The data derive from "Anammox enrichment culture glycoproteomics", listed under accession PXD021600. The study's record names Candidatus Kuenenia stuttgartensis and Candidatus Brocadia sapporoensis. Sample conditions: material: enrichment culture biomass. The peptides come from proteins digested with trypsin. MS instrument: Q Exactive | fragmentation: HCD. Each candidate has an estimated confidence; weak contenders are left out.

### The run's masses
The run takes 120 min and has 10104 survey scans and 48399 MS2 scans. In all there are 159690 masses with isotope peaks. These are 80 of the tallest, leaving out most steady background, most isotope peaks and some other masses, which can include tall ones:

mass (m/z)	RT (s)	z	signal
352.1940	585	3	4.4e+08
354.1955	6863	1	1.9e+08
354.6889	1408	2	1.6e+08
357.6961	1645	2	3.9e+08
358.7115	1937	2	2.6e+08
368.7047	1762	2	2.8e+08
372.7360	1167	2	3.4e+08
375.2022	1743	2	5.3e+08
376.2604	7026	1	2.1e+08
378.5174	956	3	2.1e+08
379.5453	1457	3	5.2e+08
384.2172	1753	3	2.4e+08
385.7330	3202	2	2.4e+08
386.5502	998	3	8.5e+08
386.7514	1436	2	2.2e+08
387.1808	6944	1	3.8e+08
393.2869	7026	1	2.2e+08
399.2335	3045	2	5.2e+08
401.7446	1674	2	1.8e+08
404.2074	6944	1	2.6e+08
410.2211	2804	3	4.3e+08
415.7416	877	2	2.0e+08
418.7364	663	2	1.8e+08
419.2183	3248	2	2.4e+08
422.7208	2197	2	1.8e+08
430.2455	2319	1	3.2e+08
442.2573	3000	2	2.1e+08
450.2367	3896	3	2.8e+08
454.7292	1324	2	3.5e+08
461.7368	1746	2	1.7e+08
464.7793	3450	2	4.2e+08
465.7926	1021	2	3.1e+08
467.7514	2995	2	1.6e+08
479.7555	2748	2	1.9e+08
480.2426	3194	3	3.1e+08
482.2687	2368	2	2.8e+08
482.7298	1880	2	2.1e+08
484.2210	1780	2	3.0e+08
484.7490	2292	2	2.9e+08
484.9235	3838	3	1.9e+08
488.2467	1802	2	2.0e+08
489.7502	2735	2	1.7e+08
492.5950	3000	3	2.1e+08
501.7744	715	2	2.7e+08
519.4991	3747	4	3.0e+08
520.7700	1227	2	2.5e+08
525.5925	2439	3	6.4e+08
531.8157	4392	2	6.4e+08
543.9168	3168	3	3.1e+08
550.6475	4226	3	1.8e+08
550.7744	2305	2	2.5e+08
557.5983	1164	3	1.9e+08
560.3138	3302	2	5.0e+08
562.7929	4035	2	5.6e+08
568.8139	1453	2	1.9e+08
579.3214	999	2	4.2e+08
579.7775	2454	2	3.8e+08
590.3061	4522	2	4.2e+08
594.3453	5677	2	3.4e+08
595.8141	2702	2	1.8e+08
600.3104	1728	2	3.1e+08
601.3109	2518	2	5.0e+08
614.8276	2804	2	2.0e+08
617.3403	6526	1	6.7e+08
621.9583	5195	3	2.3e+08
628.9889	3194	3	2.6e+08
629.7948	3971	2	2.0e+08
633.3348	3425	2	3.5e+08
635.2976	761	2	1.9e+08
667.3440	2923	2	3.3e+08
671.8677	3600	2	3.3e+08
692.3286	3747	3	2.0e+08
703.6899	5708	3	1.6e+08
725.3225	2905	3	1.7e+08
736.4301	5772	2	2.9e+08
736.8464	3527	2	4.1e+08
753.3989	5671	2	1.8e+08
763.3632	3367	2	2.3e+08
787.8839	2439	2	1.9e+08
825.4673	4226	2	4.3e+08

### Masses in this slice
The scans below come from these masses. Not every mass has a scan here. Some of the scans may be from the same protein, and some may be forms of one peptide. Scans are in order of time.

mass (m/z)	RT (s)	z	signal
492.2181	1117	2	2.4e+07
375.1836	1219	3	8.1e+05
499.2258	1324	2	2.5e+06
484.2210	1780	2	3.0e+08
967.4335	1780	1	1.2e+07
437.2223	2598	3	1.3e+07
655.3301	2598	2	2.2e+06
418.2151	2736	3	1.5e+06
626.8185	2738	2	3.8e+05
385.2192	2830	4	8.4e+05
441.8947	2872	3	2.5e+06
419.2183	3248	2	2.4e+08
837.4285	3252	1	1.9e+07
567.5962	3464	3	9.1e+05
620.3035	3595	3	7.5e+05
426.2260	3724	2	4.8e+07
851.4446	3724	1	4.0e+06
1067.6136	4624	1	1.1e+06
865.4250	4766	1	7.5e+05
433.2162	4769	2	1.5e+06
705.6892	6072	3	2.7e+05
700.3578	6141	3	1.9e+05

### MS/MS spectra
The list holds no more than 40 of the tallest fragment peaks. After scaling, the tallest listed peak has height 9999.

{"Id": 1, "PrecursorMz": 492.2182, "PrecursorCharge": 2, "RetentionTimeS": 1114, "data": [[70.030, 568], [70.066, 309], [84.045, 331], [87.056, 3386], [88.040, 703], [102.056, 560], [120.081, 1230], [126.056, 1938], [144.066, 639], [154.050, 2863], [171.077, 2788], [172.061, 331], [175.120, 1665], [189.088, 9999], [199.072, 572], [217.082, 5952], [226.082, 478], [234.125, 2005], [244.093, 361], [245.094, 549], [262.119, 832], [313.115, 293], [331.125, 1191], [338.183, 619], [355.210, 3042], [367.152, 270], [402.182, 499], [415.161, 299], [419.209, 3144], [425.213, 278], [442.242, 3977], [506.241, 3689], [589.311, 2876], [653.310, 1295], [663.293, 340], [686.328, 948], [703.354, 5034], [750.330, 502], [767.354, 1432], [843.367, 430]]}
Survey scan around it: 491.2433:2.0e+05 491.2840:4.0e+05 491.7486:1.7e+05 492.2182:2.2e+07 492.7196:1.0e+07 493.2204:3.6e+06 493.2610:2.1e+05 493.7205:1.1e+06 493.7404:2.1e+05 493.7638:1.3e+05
Peak assignments: 175.120 (y1); 419.209 (y3); 506.241 (y4); 653.310 (y5); 767.354 (y6); 217.082 (b2); 331.125 (b3); 355.210 (y3-CH4SO); 402.182 (y3-NH3); 442.242 (y4-CH4SO); 589.311 (y5-CH4SO); 703.354 (y6-CH4SO); 750.330 (y6-NH3); 199.072 (b2-H2O); 313.115 (b3-H2O); 189.088 (a2); 226.082 (EN-H2O internal); 234.125 (NF-CO internal); 244.093 (EN internal); 262.119 (NF internal); 70.066 (immonium P); 84.045 (immonium E-H2O); 87.056 (immonium N); 102.056 (immonium E); 120.081 (immonium F)
Ranked matches:
#1 SENFSPM(ox)R 99%

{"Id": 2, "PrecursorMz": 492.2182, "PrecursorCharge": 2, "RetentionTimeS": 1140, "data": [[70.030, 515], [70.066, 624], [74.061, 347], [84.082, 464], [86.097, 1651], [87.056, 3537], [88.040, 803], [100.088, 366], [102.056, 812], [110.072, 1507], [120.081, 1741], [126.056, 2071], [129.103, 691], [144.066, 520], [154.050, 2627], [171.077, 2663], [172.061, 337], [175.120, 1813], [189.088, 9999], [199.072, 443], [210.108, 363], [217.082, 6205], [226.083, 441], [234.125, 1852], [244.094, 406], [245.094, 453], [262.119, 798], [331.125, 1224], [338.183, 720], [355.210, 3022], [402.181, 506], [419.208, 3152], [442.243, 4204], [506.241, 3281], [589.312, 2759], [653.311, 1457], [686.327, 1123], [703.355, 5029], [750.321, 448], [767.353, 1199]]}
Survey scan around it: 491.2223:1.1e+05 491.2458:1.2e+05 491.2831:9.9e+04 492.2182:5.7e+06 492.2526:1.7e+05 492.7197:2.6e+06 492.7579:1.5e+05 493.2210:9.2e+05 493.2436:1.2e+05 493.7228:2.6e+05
Same precursor as scan 1 and at about the same time. Shared peaks include scan 1's b2, b3, y1, y3, y4, y5 and y6.
Peak assignments: 175.120 (y1); 419.208 (y3); 506.241 (y4); 653.311 (y5); 767.353 (y6); 217.082 (b2); 331.125 (b3); 355.210 (y3-CH4SO); 402.181 (y3-NH3); 442.243 (y4-CH4SO); 589.312 (y5-CH4SO); 703.355 (y6-CH4SO); 750.321 (y6-NH3); 199.072 (b2-H2O); 189.088 (a2); 226.083 (EN-H2O internal); 234.125 (NF-CO internal); 244.094 (EN internal); 245.094 (PM(ox) internal); 262.119 (NF internal); 70.066 (immonium P); 87.056 (immonium N); 102.056 (immonium E); 120.081 (immonium F)
Ranked matches:
#1 SENFSPM(ox)R 99%

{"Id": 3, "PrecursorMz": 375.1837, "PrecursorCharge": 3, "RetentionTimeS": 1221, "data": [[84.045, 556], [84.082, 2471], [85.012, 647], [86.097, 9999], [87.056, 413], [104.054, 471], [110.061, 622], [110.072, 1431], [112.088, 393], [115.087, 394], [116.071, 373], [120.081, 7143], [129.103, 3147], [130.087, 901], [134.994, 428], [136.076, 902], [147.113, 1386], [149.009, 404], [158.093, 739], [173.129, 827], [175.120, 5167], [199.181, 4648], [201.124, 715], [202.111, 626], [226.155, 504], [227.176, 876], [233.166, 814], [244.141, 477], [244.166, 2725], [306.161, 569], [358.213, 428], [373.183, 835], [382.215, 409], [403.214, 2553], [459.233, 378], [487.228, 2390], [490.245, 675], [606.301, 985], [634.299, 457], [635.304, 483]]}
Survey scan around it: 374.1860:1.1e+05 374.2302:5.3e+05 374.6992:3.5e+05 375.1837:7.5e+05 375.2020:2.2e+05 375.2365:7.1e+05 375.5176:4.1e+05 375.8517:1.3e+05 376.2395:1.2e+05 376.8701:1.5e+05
Peak assignments: 175.120 (y1); 306.161 (y2); 403.214 (y3); 202.111 (y3^2+); 490.245 (y4); 244.141 (b2); 373.183 (b3); 487.228 (b4); 634.299 (b5); 158.093 (y1-NH3); 459.233 (a4); 606.301 (a5); 84.045 (immonium E-H2O); 87.056 (immonium N); 104.054 (immonium M); 112.088 (immonium R-NH3); 120.081 (immonium F)
Ranked matches:
#1 RSENFSPMR 99%

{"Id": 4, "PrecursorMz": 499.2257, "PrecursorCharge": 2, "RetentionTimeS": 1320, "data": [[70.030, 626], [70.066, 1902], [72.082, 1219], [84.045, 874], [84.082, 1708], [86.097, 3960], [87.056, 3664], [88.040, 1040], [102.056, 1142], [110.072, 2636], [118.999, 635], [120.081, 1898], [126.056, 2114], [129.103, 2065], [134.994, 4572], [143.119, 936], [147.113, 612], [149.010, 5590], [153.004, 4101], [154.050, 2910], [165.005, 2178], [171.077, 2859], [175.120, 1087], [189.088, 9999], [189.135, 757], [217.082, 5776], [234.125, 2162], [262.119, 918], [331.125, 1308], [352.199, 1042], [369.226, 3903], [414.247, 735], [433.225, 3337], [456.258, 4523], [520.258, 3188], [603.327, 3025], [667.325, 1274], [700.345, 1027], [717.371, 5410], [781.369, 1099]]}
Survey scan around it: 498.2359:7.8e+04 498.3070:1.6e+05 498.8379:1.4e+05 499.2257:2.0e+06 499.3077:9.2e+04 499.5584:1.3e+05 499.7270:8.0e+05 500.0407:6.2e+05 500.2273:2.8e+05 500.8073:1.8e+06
Against scan 1, the neutral mass is about 14.01 Da heavier. The peaks in common include scan 1's b2 and b3. Shifted by that mass: that scan's y1 to 189.135, y3 to 433.225, y4 to 520.258, y5 to 667.325, y6 to 781.369.
Peak assignments: 189.135 (y1); 433.225 (y3); 520.258 (y4); 667.325 (y5); 781.369 (y6); 217.082 (b2); 331.125 (b3); 369.226 (y3-CH4SO); 456.258 (y4-CH4SO); 603.327 (y5-CH4SO); 717.371 (y6-CH4SO); 189.088 (a2); 70.066 (immonium P); 84.045 (immonium E-H2O); 87.056 (immonium N); 102.056 (immonium E); 120.081 (immonium F)
Ranked matches:
#1 SENFSPM(ox)R(me) 85%

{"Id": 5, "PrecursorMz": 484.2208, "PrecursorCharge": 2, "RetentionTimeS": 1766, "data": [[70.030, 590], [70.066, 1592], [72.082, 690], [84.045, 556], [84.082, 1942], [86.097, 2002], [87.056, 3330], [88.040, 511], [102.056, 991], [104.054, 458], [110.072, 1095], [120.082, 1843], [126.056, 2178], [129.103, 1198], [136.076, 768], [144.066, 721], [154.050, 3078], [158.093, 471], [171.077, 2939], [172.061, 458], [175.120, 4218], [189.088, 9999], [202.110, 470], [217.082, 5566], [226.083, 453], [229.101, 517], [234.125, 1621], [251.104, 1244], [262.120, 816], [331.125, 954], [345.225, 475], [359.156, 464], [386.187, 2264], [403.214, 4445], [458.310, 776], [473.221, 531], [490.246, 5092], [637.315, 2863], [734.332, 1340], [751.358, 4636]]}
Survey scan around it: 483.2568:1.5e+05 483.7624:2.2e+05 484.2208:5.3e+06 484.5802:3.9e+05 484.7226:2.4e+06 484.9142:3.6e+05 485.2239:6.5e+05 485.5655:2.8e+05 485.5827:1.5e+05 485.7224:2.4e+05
Compared with scan 1, the neutral mass is about 15.99 Da lighter. Shared peaks include that scan's b2, b3 and y1. Moved by the same mass: that scan's y3 to 403.214, y4 to 490.246, y5 to 637.315, y6 to 751.358.
Peak assignments: 175.120 (y1); 403.214 (y3); 490.246 (y4); 637.315 (y5); 751.358 (y6); 217.082 (b2); 331.125 (b3); 158.093 (y1-NH3); 386.187 (y3-NH3); 473.221 (y4-NH3); 734.332 (y6-NH3); 189.088 (a2); 229.101 (PM internal); 234.125 (NF-CO internal); 262.120 (NF internal); 70.066 (immonium P); 84.045 (immonium E-H2O); 87.056 (immonium N); 102.056 (immonium E); 104.054 (immonium M); 120.082 (immonium F)
Ranked matches:
#1 SENFSPMR 99%

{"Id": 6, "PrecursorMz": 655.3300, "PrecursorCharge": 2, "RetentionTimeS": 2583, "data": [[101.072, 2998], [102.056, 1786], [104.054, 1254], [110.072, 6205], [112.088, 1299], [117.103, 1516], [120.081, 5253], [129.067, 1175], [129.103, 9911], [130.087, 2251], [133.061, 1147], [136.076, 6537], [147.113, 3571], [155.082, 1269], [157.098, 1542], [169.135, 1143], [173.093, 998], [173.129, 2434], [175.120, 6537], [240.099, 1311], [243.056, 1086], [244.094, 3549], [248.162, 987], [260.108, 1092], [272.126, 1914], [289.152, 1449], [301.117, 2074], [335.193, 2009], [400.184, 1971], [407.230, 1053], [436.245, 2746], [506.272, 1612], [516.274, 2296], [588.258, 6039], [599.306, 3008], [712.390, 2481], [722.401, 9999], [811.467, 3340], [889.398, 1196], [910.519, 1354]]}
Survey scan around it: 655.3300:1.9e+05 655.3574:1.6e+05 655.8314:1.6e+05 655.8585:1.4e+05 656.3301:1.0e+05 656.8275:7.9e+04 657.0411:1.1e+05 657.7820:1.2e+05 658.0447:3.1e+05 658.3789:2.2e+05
Peak assignments: 175.120 (y1); 722.401 (y6); 260.108 (b2); 588.258 (b5); 889.398 (b8); 112.088 (immonium R-NH3); 120.081 (immonium F)
Ranked matches:
#1 VC(cam)GRDPGFVFR 90%

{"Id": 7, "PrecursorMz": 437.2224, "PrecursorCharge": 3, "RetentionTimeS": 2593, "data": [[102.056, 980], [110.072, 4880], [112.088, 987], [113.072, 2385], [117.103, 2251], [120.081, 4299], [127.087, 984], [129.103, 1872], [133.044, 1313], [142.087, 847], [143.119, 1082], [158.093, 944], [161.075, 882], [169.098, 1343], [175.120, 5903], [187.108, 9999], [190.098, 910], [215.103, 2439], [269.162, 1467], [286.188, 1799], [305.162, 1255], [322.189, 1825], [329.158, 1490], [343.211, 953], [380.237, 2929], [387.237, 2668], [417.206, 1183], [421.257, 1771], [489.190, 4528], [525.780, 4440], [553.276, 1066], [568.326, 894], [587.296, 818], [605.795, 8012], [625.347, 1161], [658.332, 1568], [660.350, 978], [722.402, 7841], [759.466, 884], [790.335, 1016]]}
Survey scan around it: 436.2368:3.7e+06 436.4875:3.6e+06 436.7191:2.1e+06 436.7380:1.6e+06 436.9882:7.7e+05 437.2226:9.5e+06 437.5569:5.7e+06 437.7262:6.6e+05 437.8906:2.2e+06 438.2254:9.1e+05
Peak assignments: 175.120 (y1); 322.189 (y2); 421.257 (y3); 568.326 (y4); 625.347 (y5); 722.402 (y6); 525.780 (y9^2+); 605.795 (y10^2+); 158.093 (y1-NH3); 305.162 (y2-NH3); 329.158 (GRD internal); 489.190 (C(cam)GRD internal); 112.088 (immonium R-NH3); 120.081 (immonium F); 133.044 (immonium C(cam))
Ranked matches:
#1 VC(cam)GRDPGFVFR 99%

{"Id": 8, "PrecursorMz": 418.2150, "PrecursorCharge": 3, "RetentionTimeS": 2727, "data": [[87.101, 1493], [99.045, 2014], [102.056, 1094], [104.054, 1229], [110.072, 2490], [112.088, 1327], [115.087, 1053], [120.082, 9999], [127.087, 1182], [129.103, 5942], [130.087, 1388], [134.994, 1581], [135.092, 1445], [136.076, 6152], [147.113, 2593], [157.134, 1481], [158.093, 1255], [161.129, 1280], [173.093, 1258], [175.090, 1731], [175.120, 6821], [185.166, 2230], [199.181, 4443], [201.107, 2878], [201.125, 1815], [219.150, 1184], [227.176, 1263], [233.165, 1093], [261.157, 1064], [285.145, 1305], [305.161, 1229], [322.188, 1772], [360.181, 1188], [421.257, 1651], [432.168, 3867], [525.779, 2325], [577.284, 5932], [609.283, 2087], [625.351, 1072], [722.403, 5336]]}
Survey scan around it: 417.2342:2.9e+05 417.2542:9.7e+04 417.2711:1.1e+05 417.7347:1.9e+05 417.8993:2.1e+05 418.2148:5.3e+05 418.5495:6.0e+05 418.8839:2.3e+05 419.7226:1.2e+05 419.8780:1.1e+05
Against scan 7, the neutral mass is about 57.02 Da lighter. Shared peaks include that scan's y1, y2, y3, y5, y6 and y9^2+. Shifted by that mass, divided by the ion's charge: that scan's y10^2+ to 577.284.
Peak assignments: 175.120 (y1); 322.188 (y2); 421.257 (y3); 625.351 (y5); 722.403 (y6); 525.779 (y9^2+); 577.284 (y10^2+); 158.093 (y1-NH3); 305.161 (y2-NH3); 175.090 (a2); 432.168 (CGRD internal); 112.088 (immonium R-NH3); 120.082 (immonium F)
Ranked matches:
#1 VCGRDPGFVFR 99%

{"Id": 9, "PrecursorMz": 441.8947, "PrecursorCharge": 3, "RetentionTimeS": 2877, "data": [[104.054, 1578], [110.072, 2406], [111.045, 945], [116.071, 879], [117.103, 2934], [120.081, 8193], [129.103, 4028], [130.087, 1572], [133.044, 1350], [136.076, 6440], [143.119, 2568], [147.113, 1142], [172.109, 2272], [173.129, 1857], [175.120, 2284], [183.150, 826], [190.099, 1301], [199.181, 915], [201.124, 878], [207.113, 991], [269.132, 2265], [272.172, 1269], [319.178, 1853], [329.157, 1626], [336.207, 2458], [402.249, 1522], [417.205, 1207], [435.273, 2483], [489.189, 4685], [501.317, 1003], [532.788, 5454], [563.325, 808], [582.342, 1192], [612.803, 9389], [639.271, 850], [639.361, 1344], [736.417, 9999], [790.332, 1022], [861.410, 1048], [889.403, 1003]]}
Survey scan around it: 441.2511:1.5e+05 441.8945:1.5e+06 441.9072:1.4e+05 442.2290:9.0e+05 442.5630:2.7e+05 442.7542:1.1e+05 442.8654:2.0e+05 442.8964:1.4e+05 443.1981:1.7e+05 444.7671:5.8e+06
Compared with scan 7, the neutral mass is about 14.02 Da heavier. Moved by the same mass: scan 7's y2 to 336.207, y3 to 435.273, y4 to 582.342, y5 to 639.361, y6 to 736.417.
Peak assignments: 336.207 (y2); 435.273 (y3); 582.342 (y4); 639.361 (y5); 736.417 (y6); 532.788 (y9^2+); 612.803 (y10^2+); 889.403 (b8); 172.109 (y1-NH3); 319.178 (y2-NH3); 861.410 (a8); 329.157 (GRD internal); 489.189 (C(cam)GRD internal); 120.081 (immonium F); 133.044 (immonium C(cam))
Ranked matches:
#1 VC(cam)GRDPGFVFR(me) 80%

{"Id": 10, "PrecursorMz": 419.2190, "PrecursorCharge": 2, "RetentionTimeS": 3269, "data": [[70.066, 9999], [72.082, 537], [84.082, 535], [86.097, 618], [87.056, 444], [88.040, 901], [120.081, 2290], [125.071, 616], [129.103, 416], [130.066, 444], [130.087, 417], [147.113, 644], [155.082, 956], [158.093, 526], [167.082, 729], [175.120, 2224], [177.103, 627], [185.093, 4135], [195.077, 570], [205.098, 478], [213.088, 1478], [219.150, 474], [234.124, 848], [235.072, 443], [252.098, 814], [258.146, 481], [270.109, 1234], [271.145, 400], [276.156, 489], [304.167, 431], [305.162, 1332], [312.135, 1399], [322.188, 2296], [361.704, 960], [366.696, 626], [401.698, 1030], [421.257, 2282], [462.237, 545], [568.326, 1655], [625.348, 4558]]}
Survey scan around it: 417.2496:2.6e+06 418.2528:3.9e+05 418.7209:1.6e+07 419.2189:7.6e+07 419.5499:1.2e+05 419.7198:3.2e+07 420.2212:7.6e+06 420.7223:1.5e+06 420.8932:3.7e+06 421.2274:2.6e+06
Against scan 8, the neutral mass is about 415.20 Da lighter. Recurring here: that scan's y1, y2, y3 and y5.
Peak assignments: 175.120 (y1); 322.188 (y2); 421.257 (y3); 568.326 (y4); 625.348 (y5); 361.704 (y6^2+); 213.088 (b2); 270.109 (b3); 158.093 (y1-NH3); 305.162 (y2-NH3); 276.156 (y4-NH3^2+); 195.077 (b2-H2O); 252.098 (b3-H2O); 88.040 (a1); 185.093 (a2); 155.082 (PG internal); 177.103 (GF-CO internal); 205.098 (GF internal); 304.167 (GFV internal); 70.066 (immonium P); 72.082 (immonium V); 120.081 (immonium F)
Ranked matches:
#1 DPGFVFR 99%

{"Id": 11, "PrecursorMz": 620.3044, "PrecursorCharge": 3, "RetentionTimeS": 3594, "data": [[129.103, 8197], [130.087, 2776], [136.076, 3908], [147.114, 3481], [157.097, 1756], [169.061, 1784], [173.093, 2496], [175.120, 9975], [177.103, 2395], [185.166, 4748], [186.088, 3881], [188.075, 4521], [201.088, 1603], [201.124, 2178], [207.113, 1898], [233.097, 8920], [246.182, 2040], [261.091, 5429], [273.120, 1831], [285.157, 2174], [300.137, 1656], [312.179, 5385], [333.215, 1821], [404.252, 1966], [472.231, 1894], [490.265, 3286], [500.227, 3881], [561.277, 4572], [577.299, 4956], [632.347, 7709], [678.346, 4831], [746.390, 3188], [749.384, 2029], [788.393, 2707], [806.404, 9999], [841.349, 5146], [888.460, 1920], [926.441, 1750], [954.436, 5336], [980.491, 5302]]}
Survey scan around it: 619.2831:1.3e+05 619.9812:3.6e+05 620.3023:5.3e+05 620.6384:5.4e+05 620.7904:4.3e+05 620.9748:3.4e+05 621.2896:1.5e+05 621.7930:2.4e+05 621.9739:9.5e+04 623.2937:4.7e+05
Peak assignments: 175.120 (y1); 490.265 (y4); 577.299 (y5); 678.346 (y6); 749.384 (y7); 806.404 (y8); 500.227 (b5); 841.349 (b8); 954.436 (b9); 273.120 (y2-NH3); 788.393 (y8-H2O); 177.103 (a2); 472.231 (a5); 926.441 (a9)
Ranked matches:
#1 GFTGHPDEIVGATSSLDR 99%

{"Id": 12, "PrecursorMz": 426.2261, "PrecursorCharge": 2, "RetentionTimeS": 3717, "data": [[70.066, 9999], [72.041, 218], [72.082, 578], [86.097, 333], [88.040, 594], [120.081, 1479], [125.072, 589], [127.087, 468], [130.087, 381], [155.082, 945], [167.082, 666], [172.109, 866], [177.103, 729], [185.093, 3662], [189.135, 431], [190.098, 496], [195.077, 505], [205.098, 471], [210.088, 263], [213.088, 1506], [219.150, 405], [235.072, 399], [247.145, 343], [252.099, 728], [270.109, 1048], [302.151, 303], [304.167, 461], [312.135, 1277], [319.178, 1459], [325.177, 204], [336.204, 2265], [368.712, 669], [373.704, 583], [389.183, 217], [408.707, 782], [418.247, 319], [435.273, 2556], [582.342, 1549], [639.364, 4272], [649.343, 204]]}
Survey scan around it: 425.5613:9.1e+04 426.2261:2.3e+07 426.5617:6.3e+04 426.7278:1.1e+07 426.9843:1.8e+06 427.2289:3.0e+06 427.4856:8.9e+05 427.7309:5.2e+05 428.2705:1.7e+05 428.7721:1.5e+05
Against scan 10, the neutral mass is about 14.01 Da heavier. Recurring here: that scan's b2 and b3. Shifted by that mass: that scan's y1 to 189.135, y2 to 336.204, y3 to 435.273, y4 to 582.342, y5 to 639.364.
Peak assignments: 189.135 (y1); 336.204 (y2); 435.273 (y3); 582.342 (y4); 639.364 (y5); 368.712 (y6^2+); 213.088 (b2); 270.109 (b3); 172.109 (y1-NH3); 319.178 (y2-NH3); 418.247 (y3-NH3); 195.077 (b2-H2O); 252.099 (b3-H2O); 88.040 (a1); 185.093 (a2); 127.087 (PG-CO internal); 155.082 (PG internal); 177.103 (GF-CO internal); 205.098 (GF internal); 219.150 (FV-CO internal); 247.145 (FV internal); 302.151 (PGF internal); 304.167 (GFV internal); 70.066 (immonium P); 72.082 (immonium V); 120.081 (immonium F)
Ranked matches:
#1 DPGFVFR(me) 90%

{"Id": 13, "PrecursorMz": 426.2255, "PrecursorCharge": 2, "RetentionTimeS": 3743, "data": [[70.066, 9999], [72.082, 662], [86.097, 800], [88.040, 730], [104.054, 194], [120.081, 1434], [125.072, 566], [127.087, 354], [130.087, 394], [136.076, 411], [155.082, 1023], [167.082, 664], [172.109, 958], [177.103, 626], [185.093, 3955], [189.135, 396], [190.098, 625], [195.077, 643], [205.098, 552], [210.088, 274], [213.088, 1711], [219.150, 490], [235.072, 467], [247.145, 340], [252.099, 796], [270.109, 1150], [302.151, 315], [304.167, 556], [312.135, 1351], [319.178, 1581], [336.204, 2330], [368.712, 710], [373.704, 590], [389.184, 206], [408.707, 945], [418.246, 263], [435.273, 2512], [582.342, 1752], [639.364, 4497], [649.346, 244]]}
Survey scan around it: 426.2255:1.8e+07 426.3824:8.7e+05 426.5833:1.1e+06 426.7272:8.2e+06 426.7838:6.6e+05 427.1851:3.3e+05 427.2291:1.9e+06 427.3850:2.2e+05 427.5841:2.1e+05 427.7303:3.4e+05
The same precursor as scan 12 and at about the same time. Shared peaks include that scan's b2, b3, y1, y2, y3, y4, y5 and y6^2+.
Peak assignments: 189.135 (y1); 336.204 (y2); 435.273 (y3); 582.342 (y4); 639.364 (y5); 368.712 (y6^2+); 213.088 (b2); 270.109 (b3); 172.109 (y1-NH3); 319.178 (y2-NH3); 418.246 (y3-NH3); 195.077 (b2-H2O); 252.099 (b3-H2O); 88.040 (a1); 185.093 (a2); 127.087 (PG-CO internal); 155.082 (PG internal); 177.103 (GF-CO internal); 205.098 (GF internal); 219.150 (FV-CO internal); 247.145 (FV internal); 302.151 (PGF internal); 304.167 (GFV internal); 70.066 (immonium P); 72.082 (immonium V); 120.081 (immonium F)
Ranked matches:
#1 DPGFVFR(me) 90%

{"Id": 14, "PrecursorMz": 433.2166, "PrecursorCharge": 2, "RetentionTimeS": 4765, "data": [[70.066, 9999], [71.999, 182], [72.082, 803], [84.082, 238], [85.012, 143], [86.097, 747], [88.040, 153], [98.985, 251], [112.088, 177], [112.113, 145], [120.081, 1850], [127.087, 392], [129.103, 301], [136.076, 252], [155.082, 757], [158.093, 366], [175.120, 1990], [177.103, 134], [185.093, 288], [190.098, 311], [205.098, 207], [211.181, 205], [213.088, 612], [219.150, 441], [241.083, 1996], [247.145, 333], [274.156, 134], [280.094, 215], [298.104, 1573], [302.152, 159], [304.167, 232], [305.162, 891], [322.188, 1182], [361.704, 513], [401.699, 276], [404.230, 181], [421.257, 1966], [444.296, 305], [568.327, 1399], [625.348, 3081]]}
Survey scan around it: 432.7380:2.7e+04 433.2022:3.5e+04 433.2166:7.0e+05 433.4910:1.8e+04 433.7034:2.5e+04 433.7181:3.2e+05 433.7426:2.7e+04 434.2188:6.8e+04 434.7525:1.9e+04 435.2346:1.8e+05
Compared with scan 10, this peptide measures about 28.00 Da heavier. Recurring here: scan 10's y1, y2, y3, y4, y5 and y6^2+. Moved by the same mass: scan 10's b2 to 241.083, b3 to 298.104.
Peak assignments: 175.120 (y1); 322.188 (y2); 421.257 (y3); 568.327 (y4); 625.348 (y5); 361.704 (y6^2+); 241.083 (b2); 298.104 (b3); 158.093 (y1-NH3); 305.162 (y2-NH3); 404.230 (y3-NH3); 280.094 (b3-H2O); 213.088 (a2); 127.087 (PG-CO internal); 155.082 (PG internal); 177.103 (GF-CO internal); 205.098 (GF internal); 219.150 (FV-CO internal); 247.145 (FV internal); 302.152 (PGF internal); 304.167 (GFV internal); 70.066 (immonium P); 72.082 (immonium V); 88.040 (immonium D); 112.088 (immonium R-NH3); 120.081 (immonium F)
Ranked matches:
#1 (fo)-DPGFVFR 85%

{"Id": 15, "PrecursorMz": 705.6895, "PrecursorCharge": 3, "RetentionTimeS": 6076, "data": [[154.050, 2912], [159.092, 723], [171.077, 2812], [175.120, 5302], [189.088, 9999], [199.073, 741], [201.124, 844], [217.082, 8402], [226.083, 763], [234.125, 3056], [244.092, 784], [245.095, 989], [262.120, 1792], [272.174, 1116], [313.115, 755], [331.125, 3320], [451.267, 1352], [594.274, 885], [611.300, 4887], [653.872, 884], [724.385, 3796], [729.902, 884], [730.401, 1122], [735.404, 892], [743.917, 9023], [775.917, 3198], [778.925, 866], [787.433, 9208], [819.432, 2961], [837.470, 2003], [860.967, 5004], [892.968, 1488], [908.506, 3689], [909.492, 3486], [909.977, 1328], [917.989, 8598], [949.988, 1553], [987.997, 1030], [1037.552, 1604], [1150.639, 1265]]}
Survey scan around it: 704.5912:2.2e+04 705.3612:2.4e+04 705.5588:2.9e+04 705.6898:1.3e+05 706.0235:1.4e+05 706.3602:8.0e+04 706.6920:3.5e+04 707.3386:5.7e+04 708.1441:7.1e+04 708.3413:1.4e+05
Relative to scan 1, the neutral mass is about 1131.62 Da heavier. Shared peaks include scan 1's b2, b3 and y1.
Peak assignments: 175.120 (y1); 451.267 (y3); 611.300 (y4); 724.385 (y5); 837.470 (y6); 908.506 (y7); 1037.552 (y8); 1150.639 (y9); 653.872 (y10^2+); 775.917 (y12^2+); 819.432 (y13^2+); 892.968 (y14^2+); 949.988 (y15^2+); 217.082 (b2); 331.125 (b3); 594.274 (y4-NH3); 743.917 (y12-CH4SO^2+); 787.433 (y13-CH4SO^2+); 860.967 (y14-CH4SO^2+); 917.989 (y15-CH4SO^2+); 199.073 (b2-H2O); 313.115 (b3-H2O); 189.088 (a2); 226.083 (EN-H2O internal); 234.125 (NF-CO internal); 244.092 (EN internal); 245.095 (PM(ox) internal); 262.120 (NF internal)
Ranked matches:
#1 SENFSPM(ox)RLEALIC(cam)YIR 99%

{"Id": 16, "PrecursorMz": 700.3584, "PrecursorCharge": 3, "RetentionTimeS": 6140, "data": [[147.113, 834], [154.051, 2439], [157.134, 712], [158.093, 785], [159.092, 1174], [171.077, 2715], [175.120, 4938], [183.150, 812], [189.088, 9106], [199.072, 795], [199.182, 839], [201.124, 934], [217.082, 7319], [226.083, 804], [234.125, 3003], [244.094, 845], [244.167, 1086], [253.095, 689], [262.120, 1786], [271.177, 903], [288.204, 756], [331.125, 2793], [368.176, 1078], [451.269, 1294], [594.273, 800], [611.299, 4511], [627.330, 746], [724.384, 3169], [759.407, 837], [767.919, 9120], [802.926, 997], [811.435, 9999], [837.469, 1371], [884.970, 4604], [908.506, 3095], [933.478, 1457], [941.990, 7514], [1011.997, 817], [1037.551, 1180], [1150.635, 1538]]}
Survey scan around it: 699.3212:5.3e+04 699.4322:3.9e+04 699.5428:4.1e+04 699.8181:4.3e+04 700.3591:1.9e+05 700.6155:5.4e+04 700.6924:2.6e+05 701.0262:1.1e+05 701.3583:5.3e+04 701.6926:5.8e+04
Relative to scan 15, the neutral mass is about 15.99 Da lighter. Recurring here: that scan's y1, y3, y4, y5, y6, y7, y8 and y9. Shifted by that mass, divided by the ion's charge: that scan's y12^2+ to 767.919, y13^2+ to 811.435, y14^2+ to 884.970, y15^2+ to 941.990.
Peak assignments: 175.120 (y1); 288.204 (y2); 451.269 (y3); 611.299 (y4); 724.384 (y5); 837.469 (y6); 908.506 (y7); 1037.551 (y8); 1150.635 (y9); 767.919 (y12^2+); 811.435 (y13^2+); 884.970 (y14^2+); 941.990 (y15^2+); 217.082 (b2); 331.125 (b3); 158.093 (y1-NH3); 271.177 (y2-NH3); 594.273 (y4-NH3); 759.407 (y12-NH3^2+); 802.926 (y13-NH3^2+); 933.478 (y15-NH3^2+); 199.072 (b2-H2O); 189.088 (a2); 226.083 (EN-H2O internal); 234.125 (NF-CO internal); 244.094 (EN internal); 262.120 (NF internal); 627.330 (PMRLE internal)
Ranked matches:
#1 SENFSPMRLEALIC(cam)YIR 99%

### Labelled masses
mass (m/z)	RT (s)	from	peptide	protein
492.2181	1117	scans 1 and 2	SENFSPM(ox)R	kuste2860
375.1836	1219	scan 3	RSENFSPMR	kuste2860
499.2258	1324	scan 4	SENFSPM(ox)R(me)	kuste2860
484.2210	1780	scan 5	SENFSPMR	kuste2860
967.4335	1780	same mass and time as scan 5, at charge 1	SENFSPMR	kuste2860
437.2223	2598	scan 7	VC(cam)GRDPGFVFR	kuste2860
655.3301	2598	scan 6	VC(cam)GRDPGFVFR	kuste2860
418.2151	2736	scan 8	VCGRDPGFVFR	kuste2860
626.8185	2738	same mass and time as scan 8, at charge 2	VCGRDPGFVFR	kuste2860
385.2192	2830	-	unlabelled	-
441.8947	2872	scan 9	VC(cam)GRDPGFVFR(me) (uncertain)	kuste2860, if the peptide is right
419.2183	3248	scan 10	DPGFVFR	kuste2860
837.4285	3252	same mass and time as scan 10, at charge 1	DPGFVFR	kuste2860
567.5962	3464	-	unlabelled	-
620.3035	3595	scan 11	GFTGHPDEIVGATSSLDR	kuste2860
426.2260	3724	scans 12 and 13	DPGFVFR(me)	kuste2860
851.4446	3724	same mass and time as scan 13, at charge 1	DPGFVFR(me)	kuste2860
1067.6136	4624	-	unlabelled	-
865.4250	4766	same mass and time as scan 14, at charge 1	(fo)-DPGFVFR	kuste2860
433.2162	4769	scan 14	(fo)-DPGFVFR	kuste2860
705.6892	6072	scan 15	SENFSPM(ox)RLEALIC(cam)YIR	kuste2860
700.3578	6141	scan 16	SENFSPMRLEALIC(cam)YIR	kuste2860

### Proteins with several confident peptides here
- Scans 1, 2, 3, 4, 5, 6, 7, 8, 10, 11, 12, 13, 14, 15 and 16: 6 peptides of Hydrazine synthase subunit gamma (kuste2860, Q1Q0T3, Kuenenia stuttgartiensis). These scans cover residues 146-191 of its 353 residues. Scan 9 may belong here too.